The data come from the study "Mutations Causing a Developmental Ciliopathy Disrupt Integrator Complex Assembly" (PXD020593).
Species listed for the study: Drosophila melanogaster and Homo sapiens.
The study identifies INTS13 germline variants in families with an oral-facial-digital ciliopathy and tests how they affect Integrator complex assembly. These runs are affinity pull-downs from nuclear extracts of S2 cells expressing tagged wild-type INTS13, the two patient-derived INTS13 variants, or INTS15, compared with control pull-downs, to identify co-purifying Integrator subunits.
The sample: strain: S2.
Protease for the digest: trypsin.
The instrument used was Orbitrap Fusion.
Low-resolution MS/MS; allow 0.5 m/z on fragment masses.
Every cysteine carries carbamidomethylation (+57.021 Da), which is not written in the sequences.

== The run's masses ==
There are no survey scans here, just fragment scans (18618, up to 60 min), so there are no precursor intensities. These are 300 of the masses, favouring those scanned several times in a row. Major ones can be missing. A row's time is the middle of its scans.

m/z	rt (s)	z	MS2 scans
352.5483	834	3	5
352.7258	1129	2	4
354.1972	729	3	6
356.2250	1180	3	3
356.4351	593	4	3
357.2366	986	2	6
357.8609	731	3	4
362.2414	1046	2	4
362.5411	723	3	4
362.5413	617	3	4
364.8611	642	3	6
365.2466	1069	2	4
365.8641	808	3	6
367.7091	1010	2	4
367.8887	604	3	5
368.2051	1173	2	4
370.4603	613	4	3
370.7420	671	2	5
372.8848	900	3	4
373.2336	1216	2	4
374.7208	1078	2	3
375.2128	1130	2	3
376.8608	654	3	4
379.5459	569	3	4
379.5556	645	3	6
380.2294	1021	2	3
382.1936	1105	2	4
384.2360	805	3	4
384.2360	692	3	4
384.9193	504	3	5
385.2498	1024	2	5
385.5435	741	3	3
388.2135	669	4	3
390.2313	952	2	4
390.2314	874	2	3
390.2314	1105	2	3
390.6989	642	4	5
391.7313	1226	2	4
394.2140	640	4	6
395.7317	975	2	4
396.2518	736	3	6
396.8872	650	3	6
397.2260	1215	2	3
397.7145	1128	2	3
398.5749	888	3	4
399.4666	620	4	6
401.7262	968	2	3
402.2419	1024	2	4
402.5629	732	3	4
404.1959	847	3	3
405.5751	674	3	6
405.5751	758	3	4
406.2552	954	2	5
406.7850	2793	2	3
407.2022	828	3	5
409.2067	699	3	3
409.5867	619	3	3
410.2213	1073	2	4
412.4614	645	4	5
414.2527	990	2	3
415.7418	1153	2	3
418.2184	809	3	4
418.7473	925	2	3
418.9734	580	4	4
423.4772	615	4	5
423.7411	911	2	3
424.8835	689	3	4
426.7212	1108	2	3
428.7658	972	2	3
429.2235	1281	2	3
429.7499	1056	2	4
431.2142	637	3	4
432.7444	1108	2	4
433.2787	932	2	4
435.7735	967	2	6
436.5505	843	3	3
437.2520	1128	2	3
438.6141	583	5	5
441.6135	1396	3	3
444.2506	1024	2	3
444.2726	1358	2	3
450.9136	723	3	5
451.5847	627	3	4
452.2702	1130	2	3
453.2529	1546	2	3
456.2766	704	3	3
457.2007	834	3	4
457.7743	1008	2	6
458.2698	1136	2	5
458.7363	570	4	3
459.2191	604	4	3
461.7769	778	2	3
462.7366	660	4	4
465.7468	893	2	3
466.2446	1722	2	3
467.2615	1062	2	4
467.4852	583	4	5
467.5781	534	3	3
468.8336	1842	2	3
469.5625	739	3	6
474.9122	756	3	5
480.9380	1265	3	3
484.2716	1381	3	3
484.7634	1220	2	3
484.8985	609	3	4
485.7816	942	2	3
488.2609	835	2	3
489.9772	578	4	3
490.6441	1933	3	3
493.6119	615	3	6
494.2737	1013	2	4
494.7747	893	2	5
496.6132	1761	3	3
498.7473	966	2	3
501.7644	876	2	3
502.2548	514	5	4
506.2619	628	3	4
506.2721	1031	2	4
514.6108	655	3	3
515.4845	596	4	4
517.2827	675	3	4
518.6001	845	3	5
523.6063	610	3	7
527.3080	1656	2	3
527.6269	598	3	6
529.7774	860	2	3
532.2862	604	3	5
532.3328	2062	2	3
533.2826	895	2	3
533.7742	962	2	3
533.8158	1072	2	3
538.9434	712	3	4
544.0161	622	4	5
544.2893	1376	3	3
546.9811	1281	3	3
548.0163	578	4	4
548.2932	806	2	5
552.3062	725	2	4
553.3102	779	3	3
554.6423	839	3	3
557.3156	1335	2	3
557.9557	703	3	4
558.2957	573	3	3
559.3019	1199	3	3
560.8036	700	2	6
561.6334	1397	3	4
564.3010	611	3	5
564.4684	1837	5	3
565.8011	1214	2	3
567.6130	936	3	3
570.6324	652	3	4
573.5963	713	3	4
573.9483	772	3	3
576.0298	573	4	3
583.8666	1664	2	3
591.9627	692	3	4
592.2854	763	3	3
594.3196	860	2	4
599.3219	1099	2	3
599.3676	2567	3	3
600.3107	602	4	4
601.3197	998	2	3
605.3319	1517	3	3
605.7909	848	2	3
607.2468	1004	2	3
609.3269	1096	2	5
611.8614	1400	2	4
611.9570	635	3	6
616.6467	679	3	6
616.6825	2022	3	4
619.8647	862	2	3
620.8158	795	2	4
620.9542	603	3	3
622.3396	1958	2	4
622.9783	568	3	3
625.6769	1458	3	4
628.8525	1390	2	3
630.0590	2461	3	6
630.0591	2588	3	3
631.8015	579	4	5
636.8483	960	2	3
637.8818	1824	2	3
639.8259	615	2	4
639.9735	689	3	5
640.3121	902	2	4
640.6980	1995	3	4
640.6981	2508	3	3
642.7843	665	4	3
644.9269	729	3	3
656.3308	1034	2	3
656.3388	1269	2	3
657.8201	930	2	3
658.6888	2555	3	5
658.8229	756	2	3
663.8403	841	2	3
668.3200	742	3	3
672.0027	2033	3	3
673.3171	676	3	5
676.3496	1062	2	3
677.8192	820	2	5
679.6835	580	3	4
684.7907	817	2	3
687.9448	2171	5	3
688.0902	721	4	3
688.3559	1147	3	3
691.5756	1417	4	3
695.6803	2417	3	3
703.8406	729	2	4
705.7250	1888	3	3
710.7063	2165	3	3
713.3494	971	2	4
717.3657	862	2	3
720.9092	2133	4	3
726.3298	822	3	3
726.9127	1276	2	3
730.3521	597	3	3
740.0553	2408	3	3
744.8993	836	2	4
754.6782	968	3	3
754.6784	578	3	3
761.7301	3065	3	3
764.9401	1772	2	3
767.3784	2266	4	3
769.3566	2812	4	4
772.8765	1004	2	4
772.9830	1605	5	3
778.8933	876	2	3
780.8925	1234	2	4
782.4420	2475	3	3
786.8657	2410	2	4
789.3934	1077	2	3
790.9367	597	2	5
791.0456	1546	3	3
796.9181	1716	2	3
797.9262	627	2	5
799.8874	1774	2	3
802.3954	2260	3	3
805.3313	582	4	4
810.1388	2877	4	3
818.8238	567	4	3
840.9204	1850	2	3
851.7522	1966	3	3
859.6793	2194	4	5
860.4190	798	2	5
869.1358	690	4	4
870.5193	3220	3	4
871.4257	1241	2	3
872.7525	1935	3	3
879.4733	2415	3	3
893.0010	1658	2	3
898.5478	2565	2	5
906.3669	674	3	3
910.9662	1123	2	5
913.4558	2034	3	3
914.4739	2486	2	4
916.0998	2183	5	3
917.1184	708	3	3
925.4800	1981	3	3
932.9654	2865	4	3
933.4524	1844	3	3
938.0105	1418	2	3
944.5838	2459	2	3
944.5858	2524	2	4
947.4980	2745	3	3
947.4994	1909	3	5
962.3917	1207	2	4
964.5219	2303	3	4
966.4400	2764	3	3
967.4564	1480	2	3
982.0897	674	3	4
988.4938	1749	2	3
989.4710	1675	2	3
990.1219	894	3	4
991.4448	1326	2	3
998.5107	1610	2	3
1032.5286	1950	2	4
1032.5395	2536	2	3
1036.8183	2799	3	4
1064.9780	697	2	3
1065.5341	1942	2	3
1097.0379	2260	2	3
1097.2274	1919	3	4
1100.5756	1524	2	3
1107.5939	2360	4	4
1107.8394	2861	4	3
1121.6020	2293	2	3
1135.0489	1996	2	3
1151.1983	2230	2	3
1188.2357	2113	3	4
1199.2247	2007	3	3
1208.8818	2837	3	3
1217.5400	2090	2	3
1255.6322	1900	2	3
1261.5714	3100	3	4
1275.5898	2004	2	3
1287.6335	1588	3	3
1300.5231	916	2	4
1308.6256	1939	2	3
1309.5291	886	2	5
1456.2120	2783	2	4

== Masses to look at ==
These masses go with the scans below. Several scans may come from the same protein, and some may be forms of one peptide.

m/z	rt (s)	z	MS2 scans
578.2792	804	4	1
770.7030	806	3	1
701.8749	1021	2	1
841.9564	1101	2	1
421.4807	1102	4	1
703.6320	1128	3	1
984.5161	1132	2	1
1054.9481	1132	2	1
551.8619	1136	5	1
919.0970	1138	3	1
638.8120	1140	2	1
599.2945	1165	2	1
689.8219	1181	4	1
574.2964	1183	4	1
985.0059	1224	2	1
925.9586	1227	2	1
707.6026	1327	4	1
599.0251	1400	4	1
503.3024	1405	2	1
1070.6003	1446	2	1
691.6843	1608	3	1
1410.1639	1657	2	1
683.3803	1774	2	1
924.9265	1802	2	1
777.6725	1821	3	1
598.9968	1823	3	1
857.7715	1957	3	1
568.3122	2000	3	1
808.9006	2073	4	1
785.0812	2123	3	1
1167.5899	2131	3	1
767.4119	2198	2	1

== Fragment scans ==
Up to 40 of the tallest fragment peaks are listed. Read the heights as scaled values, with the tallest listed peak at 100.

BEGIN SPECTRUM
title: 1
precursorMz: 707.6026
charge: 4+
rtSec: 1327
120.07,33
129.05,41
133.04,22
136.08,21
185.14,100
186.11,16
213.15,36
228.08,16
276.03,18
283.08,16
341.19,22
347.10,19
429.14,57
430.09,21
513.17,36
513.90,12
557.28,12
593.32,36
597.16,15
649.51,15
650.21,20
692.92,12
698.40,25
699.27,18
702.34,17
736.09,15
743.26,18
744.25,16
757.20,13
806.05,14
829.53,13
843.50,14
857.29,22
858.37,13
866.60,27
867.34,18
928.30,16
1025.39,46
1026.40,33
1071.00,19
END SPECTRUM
Sequence: LVQAFQYTDKYGEVCPANWKPGQK, 0.99
What each peak is: Imm-F = 120.07; y1-H2O = 129.05; Imm-Y = 136.08; a2 = 185.14; b2 = 213.15; b3 = 341.19; y4 = 429.14; y4 isotope = 430.09; y9++ = 513.17; y5 = 557.28; y10++ = 593.32; y12-H2O++ = 698.40; y13++ = 736.09; y6 = 743.26; y19+++ = 757.20; y20+++ = 806.05; y7 = 857.29; y7 isotope = 858.37; y8 = 928.30; y9 = 1025.39; y9 isotope = 1026.40; y18++ = 1071.00

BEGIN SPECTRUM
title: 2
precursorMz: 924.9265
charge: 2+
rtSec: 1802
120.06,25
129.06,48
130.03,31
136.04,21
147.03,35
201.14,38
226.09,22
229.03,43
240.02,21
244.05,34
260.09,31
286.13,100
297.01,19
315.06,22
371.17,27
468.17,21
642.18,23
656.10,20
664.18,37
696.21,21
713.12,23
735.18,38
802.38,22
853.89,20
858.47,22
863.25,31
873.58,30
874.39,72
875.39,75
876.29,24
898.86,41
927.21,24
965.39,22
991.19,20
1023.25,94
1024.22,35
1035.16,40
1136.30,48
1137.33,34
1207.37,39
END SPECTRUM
Sequence: DLGLNEALCQACDELK, 0.99
What each peak is: y1-H2O = 129.06; y1 = 147.03; a2 = 201.14; b2 = 229.03; y2 = 260.09; b3 = 286.13; a4 or y3-H2O = 371.17; b6 = 642.18; y5 = 664.18; b7-NH3 = 696.21; b7 = 713.12; y6 = 735.18; y15-H2O++ = 858.47; y7 = 863.25; y8 = 1023.25; y8 isotope = 1024.22; y9 = 1136.30; y9 isotope = 1137.33; y10 = 1207.37

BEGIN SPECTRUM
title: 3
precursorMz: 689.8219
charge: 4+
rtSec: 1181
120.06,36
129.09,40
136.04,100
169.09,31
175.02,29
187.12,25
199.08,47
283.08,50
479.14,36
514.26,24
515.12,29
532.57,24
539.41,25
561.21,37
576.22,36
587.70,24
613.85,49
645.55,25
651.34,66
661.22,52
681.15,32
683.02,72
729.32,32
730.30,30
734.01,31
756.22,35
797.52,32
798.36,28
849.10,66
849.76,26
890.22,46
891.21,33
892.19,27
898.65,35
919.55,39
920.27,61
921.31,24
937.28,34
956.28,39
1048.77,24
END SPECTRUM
Sequence: VSYFYNADVGN[Deamidated]FHYGAGHPMKPQR, 0.45 / VSYFYN[Deamidated]ADVGNFHYGAGHPMKPQR, 0.40
What each peak is, taking the likeliest candidate: Imm-F = 120.06; Imm-Y = 136.04; b2-H2O = 169.09; y1 = 175.02; b2 = 187.12; y15++ = 849.76; y17++ = 956.28

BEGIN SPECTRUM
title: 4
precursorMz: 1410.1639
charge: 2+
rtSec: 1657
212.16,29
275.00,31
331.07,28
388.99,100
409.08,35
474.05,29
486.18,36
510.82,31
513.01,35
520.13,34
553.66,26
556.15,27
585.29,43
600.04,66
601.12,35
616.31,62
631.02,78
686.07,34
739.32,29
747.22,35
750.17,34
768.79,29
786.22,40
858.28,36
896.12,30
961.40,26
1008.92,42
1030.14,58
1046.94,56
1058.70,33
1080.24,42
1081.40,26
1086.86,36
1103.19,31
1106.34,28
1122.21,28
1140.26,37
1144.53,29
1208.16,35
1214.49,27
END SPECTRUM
Sequence: INCEVIGCSTDSQFTHLAWINTPR, 0.60
What each peak is: y5 = 600.04; y5 isotope = 601.12; b5 = 616.31; y6 or b7 = 786.22; a10 = 1106.34

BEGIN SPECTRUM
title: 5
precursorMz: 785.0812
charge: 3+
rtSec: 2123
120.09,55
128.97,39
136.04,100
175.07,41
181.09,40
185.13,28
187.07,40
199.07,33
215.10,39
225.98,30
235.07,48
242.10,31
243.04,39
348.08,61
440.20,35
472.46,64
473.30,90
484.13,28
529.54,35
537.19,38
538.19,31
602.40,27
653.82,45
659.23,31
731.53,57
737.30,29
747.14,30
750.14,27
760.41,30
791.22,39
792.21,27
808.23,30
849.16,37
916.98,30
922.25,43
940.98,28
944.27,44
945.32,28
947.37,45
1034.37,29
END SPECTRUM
Sequence: YALIPGTLNTYADSLTADLVNK, 0.90
What each peak is: Imm-Y = 136.04; b2 = 235.07; y2-H2O = 243.04; b3 = 348.08; y4 = 473.30; y6 = 659.23; y7 = 760.41; b18++ = 940.98; y18++ = 947.37

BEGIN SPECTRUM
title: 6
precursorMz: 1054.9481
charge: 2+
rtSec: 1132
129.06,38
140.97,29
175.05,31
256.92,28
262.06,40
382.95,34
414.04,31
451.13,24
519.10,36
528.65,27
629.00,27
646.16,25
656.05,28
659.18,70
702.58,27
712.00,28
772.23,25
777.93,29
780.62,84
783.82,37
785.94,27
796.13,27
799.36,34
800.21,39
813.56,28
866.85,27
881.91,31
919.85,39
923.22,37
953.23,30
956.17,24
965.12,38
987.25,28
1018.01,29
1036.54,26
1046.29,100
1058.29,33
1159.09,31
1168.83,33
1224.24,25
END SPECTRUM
Sequence: LCFEHLADGTDGESGEESR, 0.90
What each peak is: y1 = 175.05; y2 = 262.06; y6-H2O or y13-H2O++ = 646.16; a5 or b12++ = 659.18; y14++ = 712.00; a6 = 772.23; y15++ = 780.62; b6 = 800.21; y9 = 965.12

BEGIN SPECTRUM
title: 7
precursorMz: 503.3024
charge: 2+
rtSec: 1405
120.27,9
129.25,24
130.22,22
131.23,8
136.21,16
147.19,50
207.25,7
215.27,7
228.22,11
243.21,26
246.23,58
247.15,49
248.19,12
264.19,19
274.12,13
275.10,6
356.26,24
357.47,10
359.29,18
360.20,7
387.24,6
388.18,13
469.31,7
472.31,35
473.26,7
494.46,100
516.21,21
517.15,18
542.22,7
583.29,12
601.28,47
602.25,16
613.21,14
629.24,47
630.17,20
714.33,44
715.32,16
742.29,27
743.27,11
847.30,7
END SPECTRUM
Sequence: QYLELIVK, 0.99
What each peak is: Imm-Y = 136.21; y1 = 147.19; y2-H2O = 228.22; y2 = 246.23; a2 = 264.19; b2-H2O = 274.12; y3 = 359.29; b3-H2O = 387.24; b3-NH3 = 388.18; y4 = 472.31; y4 isotope = 473.26; precursor-H2O++ = 494.46; b4-H2O = 516.21; y5-H2O = 583.29; y5 = 601.28; y5 isotope = 602.25; b5-H2O = 629.24; b5-H2O isotope = 630.17; y6 = 714.33; y6 isotope = 715.32; b6-H2O = 742.29; b6-H2O isotope = 743.27

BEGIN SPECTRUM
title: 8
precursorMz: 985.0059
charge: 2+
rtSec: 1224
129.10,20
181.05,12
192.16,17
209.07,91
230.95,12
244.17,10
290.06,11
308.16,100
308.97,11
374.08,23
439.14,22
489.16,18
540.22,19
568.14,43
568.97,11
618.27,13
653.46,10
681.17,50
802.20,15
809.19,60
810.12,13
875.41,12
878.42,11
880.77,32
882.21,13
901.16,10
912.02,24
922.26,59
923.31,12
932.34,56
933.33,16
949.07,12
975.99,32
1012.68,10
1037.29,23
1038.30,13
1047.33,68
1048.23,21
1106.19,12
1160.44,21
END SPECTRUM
Sequence: AHVMEIQLN[Deamidated]GGSIEDKVK, 0.98
What each peak is: a2 = 181.05; b2 = 209.07; b3-H2O = 290.06; b3 = 308.16; y3 = 374.08; b4 = 439.14; y4 = 489.16; a5 = 540.22; b5 = 568.14; b5 isotope = 568.97; y5 = 618.27; b6 = 681.17; b7 = 809.19; b7 isotope = 810.12; y8 = 875.41; y16++ = 880.77; b17++ = 912.02; b8 = 922.26; b8 isotope = 923.31; y9 = 932.34; y9 isotope = 933.33; precursor-H2O++ = 975.99; b9 = 1037.29; b9 isotope = 1038.30; y10 = 1047.33; y10 isotope = 1048.23; y11 = 1160.44

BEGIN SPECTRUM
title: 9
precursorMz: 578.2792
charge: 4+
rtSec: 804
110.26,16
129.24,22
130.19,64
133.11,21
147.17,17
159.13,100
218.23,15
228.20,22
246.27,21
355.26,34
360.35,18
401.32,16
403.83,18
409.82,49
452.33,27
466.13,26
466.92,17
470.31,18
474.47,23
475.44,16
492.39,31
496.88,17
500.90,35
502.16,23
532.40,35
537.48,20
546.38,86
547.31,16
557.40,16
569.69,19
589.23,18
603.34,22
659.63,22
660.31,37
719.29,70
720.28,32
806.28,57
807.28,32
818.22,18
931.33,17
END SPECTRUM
Sequence: LNHNHSDICINWSGGLHHAK, 0.99
What each peak is: Imm-H = 110.26; y1-H2O = 129.24; y1 = 147.17; Imm-W = 159.13; y2 = 218.23; b2 = 228.20; y3 = 355.26; y7++ = 360.35; y8++ = 403.83; b7++ = 409.82; b8++ = 466.13; y4 = 492.39; b9++ = 546.38; b15+++ = 569.69; y7 = 719.29; y7 isotope = 720.28; y8 = 806.28; y8 isotope = 807.28; b7 = 818.22; b8 = 931.33

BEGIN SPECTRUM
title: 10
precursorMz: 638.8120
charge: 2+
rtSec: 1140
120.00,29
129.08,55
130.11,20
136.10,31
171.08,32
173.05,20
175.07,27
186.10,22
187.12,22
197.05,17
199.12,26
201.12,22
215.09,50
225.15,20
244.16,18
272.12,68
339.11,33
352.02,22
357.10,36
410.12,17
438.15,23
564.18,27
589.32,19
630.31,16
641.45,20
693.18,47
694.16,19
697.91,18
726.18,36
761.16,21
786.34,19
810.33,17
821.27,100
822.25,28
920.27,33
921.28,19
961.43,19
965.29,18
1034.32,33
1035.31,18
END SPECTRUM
Sequence: ELNVQEYEPR, 0.99
What each peak is: Imm-Y = 136.10; y1 = 175.07; a2 = 215.09; b2-H2O = 225.15; y2 = 272.12; b3-H2O = 339.11; b3 = 357.10; b4-H2O = 438.15; y4 = 564.18; y5 = 693.18; y5 isotope = 694.16; y6 = 821.27; y6 isotope = 822.25; y7 = 920.27; y7 isotope = 921.28; y8 = 1034.32; y8 isotope = 1035.31

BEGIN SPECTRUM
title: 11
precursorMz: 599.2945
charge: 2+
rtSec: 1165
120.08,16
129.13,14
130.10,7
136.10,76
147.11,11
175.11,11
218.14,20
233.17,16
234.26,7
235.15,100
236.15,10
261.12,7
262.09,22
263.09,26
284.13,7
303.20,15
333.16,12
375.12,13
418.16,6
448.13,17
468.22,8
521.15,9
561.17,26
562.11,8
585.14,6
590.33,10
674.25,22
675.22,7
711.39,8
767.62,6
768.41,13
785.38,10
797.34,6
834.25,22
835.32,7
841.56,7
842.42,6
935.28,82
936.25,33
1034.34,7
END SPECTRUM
Sequence: YVTCILDDAK, 0.99
What each peak is: y1-H2O = 129.13; y1 = 147.11; y2 = 218.14; a2 = 235.15; b2 = 263.09; y3 = 333.16; y4 = 448.13; y8++ = 468.22; y5 = 561.17; y5 isotope = 562.11; precursor-H2O++ = 590.33; y6 = 674.25; y6 isotope = 675.22; y7 = 834.25; y7 isotope = 835.32; y8 = 935.28; y8 isotope = 936.25

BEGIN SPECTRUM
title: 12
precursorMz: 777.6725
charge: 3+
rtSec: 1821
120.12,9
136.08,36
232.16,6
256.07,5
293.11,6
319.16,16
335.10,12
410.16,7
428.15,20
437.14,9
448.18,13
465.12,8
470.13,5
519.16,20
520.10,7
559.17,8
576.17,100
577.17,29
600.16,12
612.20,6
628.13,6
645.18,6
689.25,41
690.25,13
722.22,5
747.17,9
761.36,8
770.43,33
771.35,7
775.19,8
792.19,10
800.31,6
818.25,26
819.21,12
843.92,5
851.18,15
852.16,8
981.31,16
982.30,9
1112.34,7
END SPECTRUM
Sequence: YGNYFFPGTGDMYEIGAESGR, 0.99
What each peak is: Imm-F = 120.12; Imm-Y = 136.08; y2 = 232.16; y3 = 319.16; b3 = 335.10; y4 = 448.18; a4 = 470.13; y5 = 519.16; y5 isotope = 520.10; y6-NH3 = 559.17; y6 = 576.17; y6 isotope = 577.17; b5-NH3 = 628.13; b5 = 645.18; y7 = 689.25; y7 isotope = 690.25; y14++ = 722.22; y15-H2O++ = 761.36; y15++ = 770.43; b6-NH3 = 775.19; b6 = 792.19; y8-H2O = 800.31; y8 = 818.25; y8 isotope = 819.21; y16++ = 843.92; y9 = 981.31; y9 isotope = 982.30; y10 = 1112.34

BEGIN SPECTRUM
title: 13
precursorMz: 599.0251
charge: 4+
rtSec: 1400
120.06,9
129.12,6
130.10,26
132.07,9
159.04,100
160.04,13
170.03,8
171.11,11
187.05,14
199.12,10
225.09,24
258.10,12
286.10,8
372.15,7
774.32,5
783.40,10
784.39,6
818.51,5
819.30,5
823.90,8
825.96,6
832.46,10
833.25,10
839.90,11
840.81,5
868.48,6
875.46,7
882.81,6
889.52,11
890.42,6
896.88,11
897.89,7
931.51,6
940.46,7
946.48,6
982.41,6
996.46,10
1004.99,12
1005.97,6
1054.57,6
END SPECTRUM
Sequence: no confident match

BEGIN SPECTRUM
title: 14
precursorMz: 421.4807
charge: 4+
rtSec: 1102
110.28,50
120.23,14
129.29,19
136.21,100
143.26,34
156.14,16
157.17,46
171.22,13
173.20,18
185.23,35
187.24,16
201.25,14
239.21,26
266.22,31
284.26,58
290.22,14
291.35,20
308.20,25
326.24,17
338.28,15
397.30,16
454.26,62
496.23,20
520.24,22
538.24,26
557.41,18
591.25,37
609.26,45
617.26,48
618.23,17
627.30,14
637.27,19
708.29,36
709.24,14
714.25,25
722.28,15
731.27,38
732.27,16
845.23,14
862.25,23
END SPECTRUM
Sequence: LAVTHSLVMNYGLHK, 0.99
What each peak is: Imm-H = 110.28; Imm-Y = 136.21; a2 = 157.17; b2 = 185.23; y2-H2O or b3-H2O = 266.22; y2 or b3 = 284.26; y3 = 397.30; y4 = 454.26; y9++ = 538.24; b6-H2O = 591.25; b6 = 609.26; y5 = 617.26; y5 isotope = 618.23; y6-NH3 = 714.25; b7 = 722.28; y6 = 731.27; y6 isotope = 732.27; y7 = 862.25

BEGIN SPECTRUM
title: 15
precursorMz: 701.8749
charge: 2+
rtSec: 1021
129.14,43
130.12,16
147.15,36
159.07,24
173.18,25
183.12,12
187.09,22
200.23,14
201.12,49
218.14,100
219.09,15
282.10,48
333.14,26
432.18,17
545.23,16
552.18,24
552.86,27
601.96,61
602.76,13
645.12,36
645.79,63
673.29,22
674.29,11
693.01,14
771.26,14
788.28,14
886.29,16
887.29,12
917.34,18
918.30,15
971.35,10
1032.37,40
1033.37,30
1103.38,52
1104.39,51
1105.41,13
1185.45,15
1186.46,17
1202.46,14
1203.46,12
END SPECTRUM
Sequence: ISVADEDKLVDAK, 0.99
What each peak is: y1-H2O = 129.14; y1 = 147.15; a2 = 173.18; b2-H2O = 183.12; b2 = 201.12; y2 = 218.14; b3-H2O = 282.10; y3 = 333.14; y4 = 432.18; y5 = 545.23; y10++ = 552.18; y11++ = 601.96; y12++ = 645.79; y6 = 673.29; y6 isotope = 674.29; precursor-H2O++ = 693.01; y7-NH3 = 771.26; y7 = 788.28; y8 = 917.34; b9 = 971.35; y9 = 1032.37; y9 isotope = 1033.37; y10 = 1103.38; b11 = 1185.45; y11 = 1202.46; y11 isotope = 1203.46

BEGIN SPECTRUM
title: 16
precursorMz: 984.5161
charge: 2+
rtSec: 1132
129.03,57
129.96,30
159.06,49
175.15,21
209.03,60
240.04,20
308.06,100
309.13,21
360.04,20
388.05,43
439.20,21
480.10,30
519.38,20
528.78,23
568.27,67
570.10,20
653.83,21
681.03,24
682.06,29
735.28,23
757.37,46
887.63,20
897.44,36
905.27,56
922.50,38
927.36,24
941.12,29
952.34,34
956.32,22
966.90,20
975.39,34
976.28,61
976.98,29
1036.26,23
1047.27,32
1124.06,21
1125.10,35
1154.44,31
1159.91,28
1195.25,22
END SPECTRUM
Compared with scan 8, this peptide measures about 0.98 Da lighter. Shared peaks include scan 8's b2, b3, b4, b5, b6 and b8.
Sequence: AHVMEIQLNGGSIEDKVK, 0.90
What each peak is: y1-H2O = 129.03; b2 = 209.03; b3 = 308.06; b4 = 439.20; b5 = 568.27; b6 = 681.03; b8-NH3 = 905.27; b8 = 922.50; precursor-H2O++ = 975.39; precursor-NH3++ = 976.28; b9 = 1036.26

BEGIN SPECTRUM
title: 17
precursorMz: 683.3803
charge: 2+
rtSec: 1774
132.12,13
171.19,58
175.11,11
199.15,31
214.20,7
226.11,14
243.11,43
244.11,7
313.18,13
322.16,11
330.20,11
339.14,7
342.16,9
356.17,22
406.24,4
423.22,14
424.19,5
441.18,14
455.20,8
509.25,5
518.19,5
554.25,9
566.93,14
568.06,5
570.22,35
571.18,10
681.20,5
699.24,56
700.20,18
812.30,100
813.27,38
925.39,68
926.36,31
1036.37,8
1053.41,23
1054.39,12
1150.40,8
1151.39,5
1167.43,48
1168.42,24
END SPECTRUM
Sequence: VVNQLLEFTFR, 0.99
What each peak is: a2 = 171.19; y1 = 175.11; b2 = 199.15; b3 = 313.18; y2 = 322.16; y3-NH3 = 406.24; y3 or b4-H2O = 423.22; b4 = 441.18; y8-H2O++ = 518.19; b5 = 554.25; y4 = 570.22; y4 isotope = 571.18; y5-H2O = 681.20; y5 = 699.24; y5 isotope = 700.20; y6 = 812.30; y6 isotope = 813.27; y7 = 925.39; y7 isotope = 926.36; y8-NH3 = 1036.37; y8 = 1053.41; y8 isotope = 1054.39; y9-NH3 = 1150.40; y9-NH3 isotope = 1151.39; y9 = 1167.43; y9 isotope = 1168.42

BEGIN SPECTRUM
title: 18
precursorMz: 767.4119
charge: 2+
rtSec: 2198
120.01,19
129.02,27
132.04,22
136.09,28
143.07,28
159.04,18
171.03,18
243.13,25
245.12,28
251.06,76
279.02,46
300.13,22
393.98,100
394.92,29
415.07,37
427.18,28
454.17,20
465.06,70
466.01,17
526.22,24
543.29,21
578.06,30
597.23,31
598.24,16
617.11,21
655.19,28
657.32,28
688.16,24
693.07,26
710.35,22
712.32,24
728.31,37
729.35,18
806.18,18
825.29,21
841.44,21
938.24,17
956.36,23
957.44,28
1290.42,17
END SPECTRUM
Sequence: DYDALDIANKIGII, 0.99
What each peak is: y1 = 132.04; Imm-Y = 136.09; y2 = 245.12; a2 = 251.06; b2 = 279.02; b3 = 393.98; b3 isotope = 394.92; y4 = 415.07; b4 = 465.06; b4 isotope = 466.01; y5-NH3 or y10-H2O++ = 526.22; y5 = 543.29; b5 = 578.06; y6 = 657.32; b6 = 693.07; y7-H2O or y13++ = 710.35; y7 = 728.31; y7 isotope = 729.35; b7 = 806.18; y8 = 841.44; y9 = 956.36

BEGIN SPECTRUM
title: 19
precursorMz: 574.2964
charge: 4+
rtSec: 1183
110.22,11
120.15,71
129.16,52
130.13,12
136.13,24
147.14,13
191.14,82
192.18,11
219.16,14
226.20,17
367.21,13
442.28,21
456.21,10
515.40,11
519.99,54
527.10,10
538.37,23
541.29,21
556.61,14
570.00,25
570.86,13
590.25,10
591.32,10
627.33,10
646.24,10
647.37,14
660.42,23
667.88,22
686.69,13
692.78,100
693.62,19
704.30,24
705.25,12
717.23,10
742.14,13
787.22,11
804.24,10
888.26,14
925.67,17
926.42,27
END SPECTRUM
Sequence: AFPKDDASKPVHLTCFIGYK, 0.99
What each peak is: Imm-H = 110.22; Imm-F = 120.15; y1-H2O = 129.16; Imm-Y = 136.13; y1 = 147.14; a2 = 191.14; b2 = 219.16; y3 = 367.21; b5-H2O or y14+++ = 541.29; y5 = 627.33; b12++ = 647.37; y11++ = 667.88; y18+++ = 692.78; b13++ = 704.30; y6 = 787.22; y7 = 888.26; y16++ = 926.42

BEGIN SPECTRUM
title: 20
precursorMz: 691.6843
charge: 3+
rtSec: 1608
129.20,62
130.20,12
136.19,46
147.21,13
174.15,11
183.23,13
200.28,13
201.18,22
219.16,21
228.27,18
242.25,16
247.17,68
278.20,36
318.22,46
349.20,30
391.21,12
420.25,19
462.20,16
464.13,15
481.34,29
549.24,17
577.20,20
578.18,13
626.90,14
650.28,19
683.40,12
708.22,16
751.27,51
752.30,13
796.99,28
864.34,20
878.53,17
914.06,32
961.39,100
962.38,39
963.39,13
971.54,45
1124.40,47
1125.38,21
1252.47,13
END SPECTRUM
Sequence: MDAYNIIKYPLTTEAAMK, 0.99
What each peak is: y1-H2O = 129.20; Imm-Y = 136.19; y1 = 147.21; a2 = 219.16; b2 = 247.17; y2 = 278.20; b3 = 318.22; y3 = 349.20; y4 = 420.25; y9++ or b4 = 481.34; y5 = 549.24; b5-H2O = 577.20; y11++ = 626.90; y6 = 650.28; y12++ = 683.40; b6 = 708.22; y7 = 751.27; y7 isotope = 752.30; y14++ = 796.99; y8 = 864.34; y15++ = 878.53; y16++ = 914.06; y9 = 961.39; y9 isotope = 962.38; y17++ = 971.54; y10 = 1124.40; y10 isotope = 1125.38; y11 = 1252.47

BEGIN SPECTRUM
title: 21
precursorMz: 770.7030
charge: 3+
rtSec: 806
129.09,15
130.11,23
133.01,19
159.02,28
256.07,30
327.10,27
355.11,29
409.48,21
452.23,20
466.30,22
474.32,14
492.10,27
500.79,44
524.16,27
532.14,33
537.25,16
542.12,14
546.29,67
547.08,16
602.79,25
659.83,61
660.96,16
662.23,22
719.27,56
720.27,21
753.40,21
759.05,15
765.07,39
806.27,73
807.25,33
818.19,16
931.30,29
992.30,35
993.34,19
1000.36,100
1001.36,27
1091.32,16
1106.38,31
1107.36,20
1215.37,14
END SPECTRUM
Same neutral mass as scan 9, at another charge and at about the same time. Recurring here: that scan's b7++, b8, b8++, b9++, y3, y4, y7 and y8.
Sequence: LNHNHSDICINWSGGLHHAK, 0.99
What each peak is: Imm-W = 159.02; y3 = 355.11; b7++ = 409.48; b8++ = 466.30; y4 = 492.10; b9++ = 546.29; b10++ = 602.79; b11++ = 659.83; y6 = 662.23; y7 = 719.27; y7 isotope = 720.27; y8 = 806.27; y8 isotope = 807.25; b7 = 818.19; b8 = 931.30; y9 = 992.30; y9 isotope = 993.34; b9 = 1091.32; y10 = 1106.38; y10 isotope = 1107.36

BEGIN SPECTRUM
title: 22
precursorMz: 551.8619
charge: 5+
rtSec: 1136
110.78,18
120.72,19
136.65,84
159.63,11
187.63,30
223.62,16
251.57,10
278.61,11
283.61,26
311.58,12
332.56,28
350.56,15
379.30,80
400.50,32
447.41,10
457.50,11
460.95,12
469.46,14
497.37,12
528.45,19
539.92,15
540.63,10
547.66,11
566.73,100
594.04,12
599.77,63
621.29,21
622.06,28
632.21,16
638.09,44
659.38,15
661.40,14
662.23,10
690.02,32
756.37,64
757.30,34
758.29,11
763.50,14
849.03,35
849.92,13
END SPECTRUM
Sequence: VSYFYNADVGNFHYGAGHPMKPQR, 0.99
What each peak is: y3 = 400.50; y7++ = 447.41; b4 = 497.37; y4 = 528.45; y10++ = 539.92; y14+++ = 547.66; y15+++ = 566.73; y16+++ = 599.77; y17+++ = 638.09; y5 = 659.38; y12++ = 690.02; y6 = 756.37; y6 isotope = 757.30; y13++ = 763.50; y15++ = 849.03

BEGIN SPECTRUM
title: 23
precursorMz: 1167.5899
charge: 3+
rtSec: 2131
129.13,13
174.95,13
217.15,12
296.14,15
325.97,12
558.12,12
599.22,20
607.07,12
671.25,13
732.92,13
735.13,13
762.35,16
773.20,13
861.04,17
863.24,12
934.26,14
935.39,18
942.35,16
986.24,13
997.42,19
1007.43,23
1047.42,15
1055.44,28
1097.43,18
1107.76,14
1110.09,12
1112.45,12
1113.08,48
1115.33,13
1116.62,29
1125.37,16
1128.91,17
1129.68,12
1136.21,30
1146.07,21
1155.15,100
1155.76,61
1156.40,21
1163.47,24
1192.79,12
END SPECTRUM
Sequence: EVEQLINGLPVPPTPYSLGNTAYLAQETSQDR, 0.90
What each peak is: y1 = 174.95; b5 = 599.22; y6 = 735.13; y7 = 863.24; y8 = 934.26; y18++ = 1007.43; y9 = 1047.42; y20-H2O++ = 1097.43; b22++ or y21-H2O++ = 1146.07; y21++ = 1155.15; b11 = 1192.79

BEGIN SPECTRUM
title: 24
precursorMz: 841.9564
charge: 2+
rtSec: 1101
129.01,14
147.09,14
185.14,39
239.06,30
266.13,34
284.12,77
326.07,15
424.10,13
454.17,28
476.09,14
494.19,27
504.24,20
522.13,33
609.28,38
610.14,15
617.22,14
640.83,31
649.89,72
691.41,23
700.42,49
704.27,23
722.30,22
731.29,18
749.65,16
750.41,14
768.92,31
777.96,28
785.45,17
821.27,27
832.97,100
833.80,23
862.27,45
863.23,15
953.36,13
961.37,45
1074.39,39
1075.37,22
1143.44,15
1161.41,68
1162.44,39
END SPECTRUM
The same neutral mass as scan 14, at another charge and at about the same time. Shared peaks include that scan's b2, b6, b7, y4, y5, y6 and y7.
Sequence: LAVTHSLVMNYGLHK, 0.99
What each peak is: y1-H2O = 129.01; y1 = 147.09; b2 = 185.14; y2-H2O or b3-H2O = 266.13; y2 or b3 = 284.12; y4 = 454.17; a5 = 494.19; b5-H2O = 504.24; b5 = 522.13; b6 = 609.28; b6 isotope = 610.14; y5 = 617.22; y11++ = 649.89; y12-H2O++ or b13-H2O++ = 691.41; y12++ or b13++ = 700.42; b7-H2O = 704.27; b7 = 722.30; y6 = 731.29; y13++ = 749.65; b14++ = 768.92; y14++ = 785.45; b8 = 821.27; precursor-H2O++ = 832.97; y7 = 862.27; y7 isotope = 863.23; y8 = 961.37; y9 = 1074.39; y9 isotope = 1075.37; y10-H2O = 1143.44; y10 = 1161.41; y10 isotope = 1162.44

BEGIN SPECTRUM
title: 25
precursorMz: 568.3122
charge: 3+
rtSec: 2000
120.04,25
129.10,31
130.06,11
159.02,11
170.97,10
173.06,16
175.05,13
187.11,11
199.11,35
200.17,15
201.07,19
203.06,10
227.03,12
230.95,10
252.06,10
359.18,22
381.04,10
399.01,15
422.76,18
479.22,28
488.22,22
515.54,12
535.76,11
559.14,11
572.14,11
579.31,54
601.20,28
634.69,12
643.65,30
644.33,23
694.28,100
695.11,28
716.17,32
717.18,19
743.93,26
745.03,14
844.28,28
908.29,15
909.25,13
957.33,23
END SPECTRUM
Sequence: ESVTESLLKDLEALR, 0.99
What each peak is: y1 = 175.05; y3 = 359.18; b4-H2O = 399.01; y7++ = 422.76; y8++ = 479.22; y4 = 488.22; y9++ = 535.76; y10++ = 579.31; y5 = 601.20; y11++ = 643.65; y12++ = 694.28; y6 = 716.17; y6 isotope = 717.18; y13++ = 743.93; y7 = 844.28; y8 = 957.33

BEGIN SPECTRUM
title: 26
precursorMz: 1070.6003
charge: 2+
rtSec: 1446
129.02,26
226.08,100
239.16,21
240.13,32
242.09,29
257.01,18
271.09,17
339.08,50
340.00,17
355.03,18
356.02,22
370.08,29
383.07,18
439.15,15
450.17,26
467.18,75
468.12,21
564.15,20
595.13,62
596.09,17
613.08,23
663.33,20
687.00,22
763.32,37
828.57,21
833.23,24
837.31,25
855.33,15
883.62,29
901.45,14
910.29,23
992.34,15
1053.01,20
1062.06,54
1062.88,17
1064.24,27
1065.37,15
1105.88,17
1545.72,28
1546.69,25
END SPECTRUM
Sequence: PQLQKPAPAFAGTAVVNGVFK, 0.99
What each peak is: y1-H2O = 129.02; b2 = 226.08; b3 = 339.08; a4 = 439.15; y4 = 450.17; b4 = 467.18; b4 isotope = 468.12; y5 = 564.15; b5 = 595.13; b5 isotope = 596.09; y6 = 663.33; b7 = 763.32; y17-H2O++ = 828.57; y8 = 833.23; y18++ = 901.45; y16 = 1545.72; y16 isotope = 1546.69

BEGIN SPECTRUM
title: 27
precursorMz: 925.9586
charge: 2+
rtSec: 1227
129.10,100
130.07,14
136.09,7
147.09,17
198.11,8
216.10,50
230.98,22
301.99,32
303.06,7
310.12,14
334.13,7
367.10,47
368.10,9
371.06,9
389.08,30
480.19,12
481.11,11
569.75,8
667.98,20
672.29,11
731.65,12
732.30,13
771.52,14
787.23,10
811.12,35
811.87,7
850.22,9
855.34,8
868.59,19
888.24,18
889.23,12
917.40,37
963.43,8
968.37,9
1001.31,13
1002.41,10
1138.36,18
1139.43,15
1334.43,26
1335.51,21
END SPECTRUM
Against scan 19, the neutral mass is about 443.25 Da lighter. The peaks in common include that scan's y1, y3, y6, y7 and y11++.
Sequence: DDASKPVHLTCFIGYK, 0.99
What each peak is: y1-H2O = 129.10; Imm-Y = 136.09; y1 = 147.09; b2 = 230.98; b3 = 301.99; y2 = 310.12; y3 = 367.10; y3 isotope = 368.10; b4-H2O = 371.06; b4 = 389.08; y4 = 480.19; y9++ = 569.75; y11++ = 667.98; y12++ = 732.30; b14++ = 771.52; y6 = 787.23; y14++ = 811.12; b8 = 850.22; y15++ = 868.59; y7 = 888.24; y7 isotope = 889.23; b9 = 963.43; y8 = 1001.31; y8 isotope = 1002.41; y9 = 1138.36; y9 isotope = 1139.43

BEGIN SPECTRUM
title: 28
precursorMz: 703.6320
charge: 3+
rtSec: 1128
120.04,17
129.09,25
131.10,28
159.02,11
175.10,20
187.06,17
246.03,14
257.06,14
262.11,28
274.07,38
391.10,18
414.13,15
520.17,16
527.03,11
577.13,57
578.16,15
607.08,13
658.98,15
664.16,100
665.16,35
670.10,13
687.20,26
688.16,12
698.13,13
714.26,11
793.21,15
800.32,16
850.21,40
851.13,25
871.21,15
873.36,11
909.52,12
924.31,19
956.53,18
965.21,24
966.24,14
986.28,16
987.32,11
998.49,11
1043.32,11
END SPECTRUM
Same neutral mass as scan 6, in a different charge state and at about the same time. Shared peaks include scan 6's b6, y1, y2 and y9.
Sequence: LCFEHLADGTDGESGEESR, 0.99
What each peak is: Imm-F = 120.04; y1 = 175.10; a2 = 246.03; y2 = 262.11; b2 = 274.07; y3 = 391.10; y4 = 520.17; y5 = 577.13; y5 isotope = 578.16; b12++ = 658.98; y6 = 664.16; y6 isotope = 665.16; b5 = 687.20; b5 isotope = 688.16; b13-H2O++ = 714.26; y7 = 793.21; b6 = 800.32; y8 = 850.21; y8 isotope = 851.13; b7 = 871.21; b17++ = 924.31; y9 = 965.21; y9 isotope = 966.24; b8 = 986.28; b8 isotope = 987.32; y18++ = 998.49; b9 = 1043.32

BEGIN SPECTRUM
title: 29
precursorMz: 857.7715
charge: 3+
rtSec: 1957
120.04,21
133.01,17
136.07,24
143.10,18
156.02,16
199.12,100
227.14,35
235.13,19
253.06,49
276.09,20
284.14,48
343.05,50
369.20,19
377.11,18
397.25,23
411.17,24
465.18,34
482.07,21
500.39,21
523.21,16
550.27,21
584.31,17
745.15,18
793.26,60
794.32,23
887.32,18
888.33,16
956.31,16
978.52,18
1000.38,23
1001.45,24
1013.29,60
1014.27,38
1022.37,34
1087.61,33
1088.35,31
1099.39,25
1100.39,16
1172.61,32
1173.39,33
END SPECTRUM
Sequence: FQQGVANLAAVCLSVGYPTIASAPH, 0.90
What each peak is: Imm-F = 120.04; Imm-Y = 136.07; y1 = 156.02; y2 = 253.06; b2 = 276.09; y8++ = 397.25; y4 = 411.17; y5 = 482.07; b11++ = 550.27; b7 = 745.15; y8 = 793.26; y8 isotope = 794.32; y9 = 956.31; b10 = 1000.38; y10 = 1013.29; y10 isotope = 1014.27; b11 = 1099.39; b11 isotope = 1100.39

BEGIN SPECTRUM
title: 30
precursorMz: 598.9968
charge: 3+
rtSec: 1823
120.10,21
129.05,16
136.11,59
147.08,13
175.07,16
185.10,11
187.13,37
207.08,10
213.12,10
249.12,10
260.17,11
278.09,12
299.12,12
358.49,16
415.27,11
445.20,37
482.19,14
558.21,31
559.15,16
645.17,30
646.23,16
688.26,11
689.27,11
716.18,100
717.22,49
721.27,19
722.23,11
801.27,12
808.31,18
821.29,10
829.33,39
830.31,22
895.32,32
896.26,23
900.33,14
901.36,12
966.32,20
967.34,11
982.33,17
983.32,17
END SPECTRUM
Sequence: RPDLYAIASSYIGQLK, 0.99
What each peak is: a1 or y1-H2O = 129.05; Imm-Y = 136.11; y1 = 147.08; b3++ = 185.10; y2 = 260.17; b6++ = 358.49; b7++ = 415.27; y4 = 445.20; b4 = 482.19; y5 = 558.21; b5 = 645.17; b5 isotope = 646.23; a6 = 688.26; b6 = 716.18; b6 isotope = 717.22; y6 = 721.27; y6 isotope = 722.23; y7 = 808.31; b7 = 829.33; b7 isotope = 830.31; y8 = 895.32; y8 isotope = 896.26; b8 = 900.33; y9 = 966.32; y9 isotope = 967.34

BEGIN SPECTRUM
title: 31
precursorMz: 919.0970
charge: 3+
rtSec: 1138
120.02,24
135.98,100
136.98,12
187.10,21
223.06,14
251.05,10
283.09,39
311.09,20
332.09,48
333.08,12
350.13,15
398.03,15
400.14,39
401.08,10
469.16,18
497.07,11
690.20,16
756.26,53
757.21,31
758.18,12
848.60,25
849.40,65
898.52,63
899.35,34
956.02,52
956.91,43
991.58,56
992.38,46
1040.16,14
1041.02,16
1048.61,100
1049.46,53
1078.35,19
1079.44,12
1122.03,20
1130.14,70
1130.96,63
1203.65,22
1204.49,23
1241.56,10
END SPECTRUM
Same neutral mass as scan 22, in a different charge state and at about the same time. The peaks in common include that scan's b4, y3, y6, y12++ and y15++.
Sequence: VSYFYNADVGNFHYGAGHPMKPQR, 0.99
What each peak is: Imm-F = 120.02; Imm-Y = 135.98; b2 = 187.10; b3-H2O = 332.09; b3 = 350.13; y3 = 400.14; y3 isotope = 401.08; a4 = 469.16; b4 = 497.07; y12++ = 690.20; y6 = 756.26; y6 isotope = 757.21; y15++ = 849.40; y16++ = 898.52; y17++ = 956.02; y18++ = 991.58; y19++ = 1048.61; y10 = 1078.35; y10 isotope = 1079.44; y20++ = 1130.14; y21++ = 1203.65; y11 = 1241.56

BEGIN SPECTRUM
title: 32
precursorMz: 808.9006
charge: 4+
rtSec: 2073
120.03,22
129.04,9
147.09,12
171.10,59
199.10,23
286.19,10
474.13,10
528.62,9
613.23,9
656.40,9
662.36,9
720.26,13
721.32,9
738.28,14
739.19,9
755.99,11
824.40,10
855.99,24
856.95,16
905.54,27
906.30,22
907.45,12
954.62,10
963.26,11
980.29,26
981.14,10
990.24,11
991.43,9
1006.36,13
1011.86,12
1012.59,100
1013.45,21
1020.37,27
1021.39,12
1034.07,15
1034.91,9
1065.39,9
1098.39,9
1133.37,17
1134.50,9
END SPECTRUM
Sequence: TPPPAAHFMSESGIVDAFIMLGPKPMDTFK, 0.90
What each peak is: Imm-F = 120.03; y1-H2O = 129.04; y1 = 147.09; a2 = 171.10; b2 = 199.10; y6-H2O = 720.26; y6 = 738.28; y15++ = 855.99; y16++ = 905.54; y8 = 963.26; y18++ = 990.24; y28+++ = 1012.59; y9 = 1020.37; y9 isotope = 1021.39; y19++ = 1034.07; y10 = 1133.37; y10 isotope = 1134.50

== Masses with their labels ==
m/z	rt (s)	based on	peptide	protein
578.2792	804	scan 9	LNHNHSDICINWSGGLHHAK	HDAC3
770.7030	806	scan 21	LNHNHSDICINWSGGLHHAK	HDAC3
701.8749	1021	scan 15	ISVADEDKLVDAK	HDAC3
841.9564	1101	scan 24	LAVTHSLVMNYGLHK	HDAC3
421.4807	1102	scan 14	LAVTHSLVMNYGLHK	HDAC3
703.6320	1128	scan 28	LCFEHLADGTDGESGEESR	MED27
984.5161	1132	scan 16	AHVMEIQLNGGSIEDKVK	RpL3
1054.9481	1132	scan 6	LCFEHLADGTDGESGEESR	MED27
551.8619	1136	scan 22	VSYFYNADVGNFHYGAGHPMKPQR	HDAC3
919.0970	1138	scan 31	VSYFYNADVGNFHYGAGHPMKPQR	HDAC3
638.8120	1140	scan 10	ELNVQEYEPR	Taf9
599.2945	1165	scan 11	YVTCILDDAK	Taf9
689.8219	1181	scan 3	VSYFYNADVGN[Deamidated]FHYGAGHPMKPQR (uncertain)	HDAC3
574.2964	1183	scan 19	AFPKDDASKPVHLTCFIGYK	RpL3
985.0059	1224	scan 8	AHVMEIQLN[Deamidated]GGSIEDKVK	RpL3
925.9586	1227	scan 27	DDASKPVHLTCFIGYK	RpL3
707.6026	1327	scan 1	LVQAFQYTDKYGEVCPANWKPGQK	Prx2
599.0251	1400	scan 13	not assigned	-
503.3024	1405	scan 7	QYLELIVK	HDAC3
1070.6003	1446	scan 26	PQLQKPAPAFAGTAVVNGVFK	Prx2
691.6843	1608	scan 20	MDAYNIIKYPLTTEAAMK	RpL23a
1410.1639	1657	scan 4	INCEVIGCSTDSQFTHLAWINTPR (uncertain)	Prx2, if the peptide is right
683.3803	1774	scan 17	VVNQLLEFTFR	Taf9
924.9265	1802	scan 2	DLGLNEALCQACDELK	pths
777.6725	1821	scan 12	YGNYFFPGTGDMYEIGAESGR	HDAC3
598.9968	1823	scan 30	RPDLYAIASSYIGQLK	tho2
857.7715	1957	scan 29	FQQGVANLAAVCLSVGYPTIASAPH	RpLP0
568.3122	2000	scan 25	ESVTESLLKDLEALR	PF1
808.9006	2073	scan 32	TPPPAAHFMSESGIVDAFIMLGPKPMDTFK	GCS2alpha
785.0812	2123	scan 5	YALIPGTLNTYADSLTADLVNK	GCS2alpha
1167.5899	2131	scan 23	EVEQLINGLPVPPTPYSLGNTAYLAQETSQDR	MED27
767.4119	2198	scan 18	DYDALDIANKIGII	RpL23a

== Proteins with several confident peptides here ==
- Scans 1 and 26: 2 peptides of Peroxiredoxin 2 (Prx2, Q9V3P0). These scans cover residues 2-22 and 154-177 of its 194 residues. Scan 4 may belong here too.
- Scans 3, 7, 9, 12, 14, 15, 21, 22, 24 and 31: 6 peptides of Histone deacetylase (HDAC3, Q9VNC2). These scans cover residues 6-44, 123-142, 200-220, 358-365 and 408-420 of its 438 residues.
- Scans 5 and 32: 2 peptides of Glucosidase II subunit alpha (GCS2alpha, Q7KMM4). These scans cover residues 48-69 and 326-355 of its 924 residues.
- Scans 6, 23 and 28: 2 peptides of Mediator of RNA polymerase II transcription subunit 27 (MED27, Q9VNG0). These scans cover residues 20-38 and 58-89 of its 293 residues.
- Scans 8, 16, 19 and 27: 3 peptides of Large ribosomal subunit protein uL3 (RpL3, O16797). These scans cover residues 31-50 and 178-195 of its 416 residues.
- Scans 10, 11 and 17: 3 peptides of Transcription initiation factor TFIID subunit 9 (Taf9, Q27272). These scans cover residues 31-61 of its 278 residues.
- Scans 18 and 20: 2 peptides of IP17216p (RpL23a, A1A6X4). These scans cover residues 184-201 and 256-269 of its 269 residues.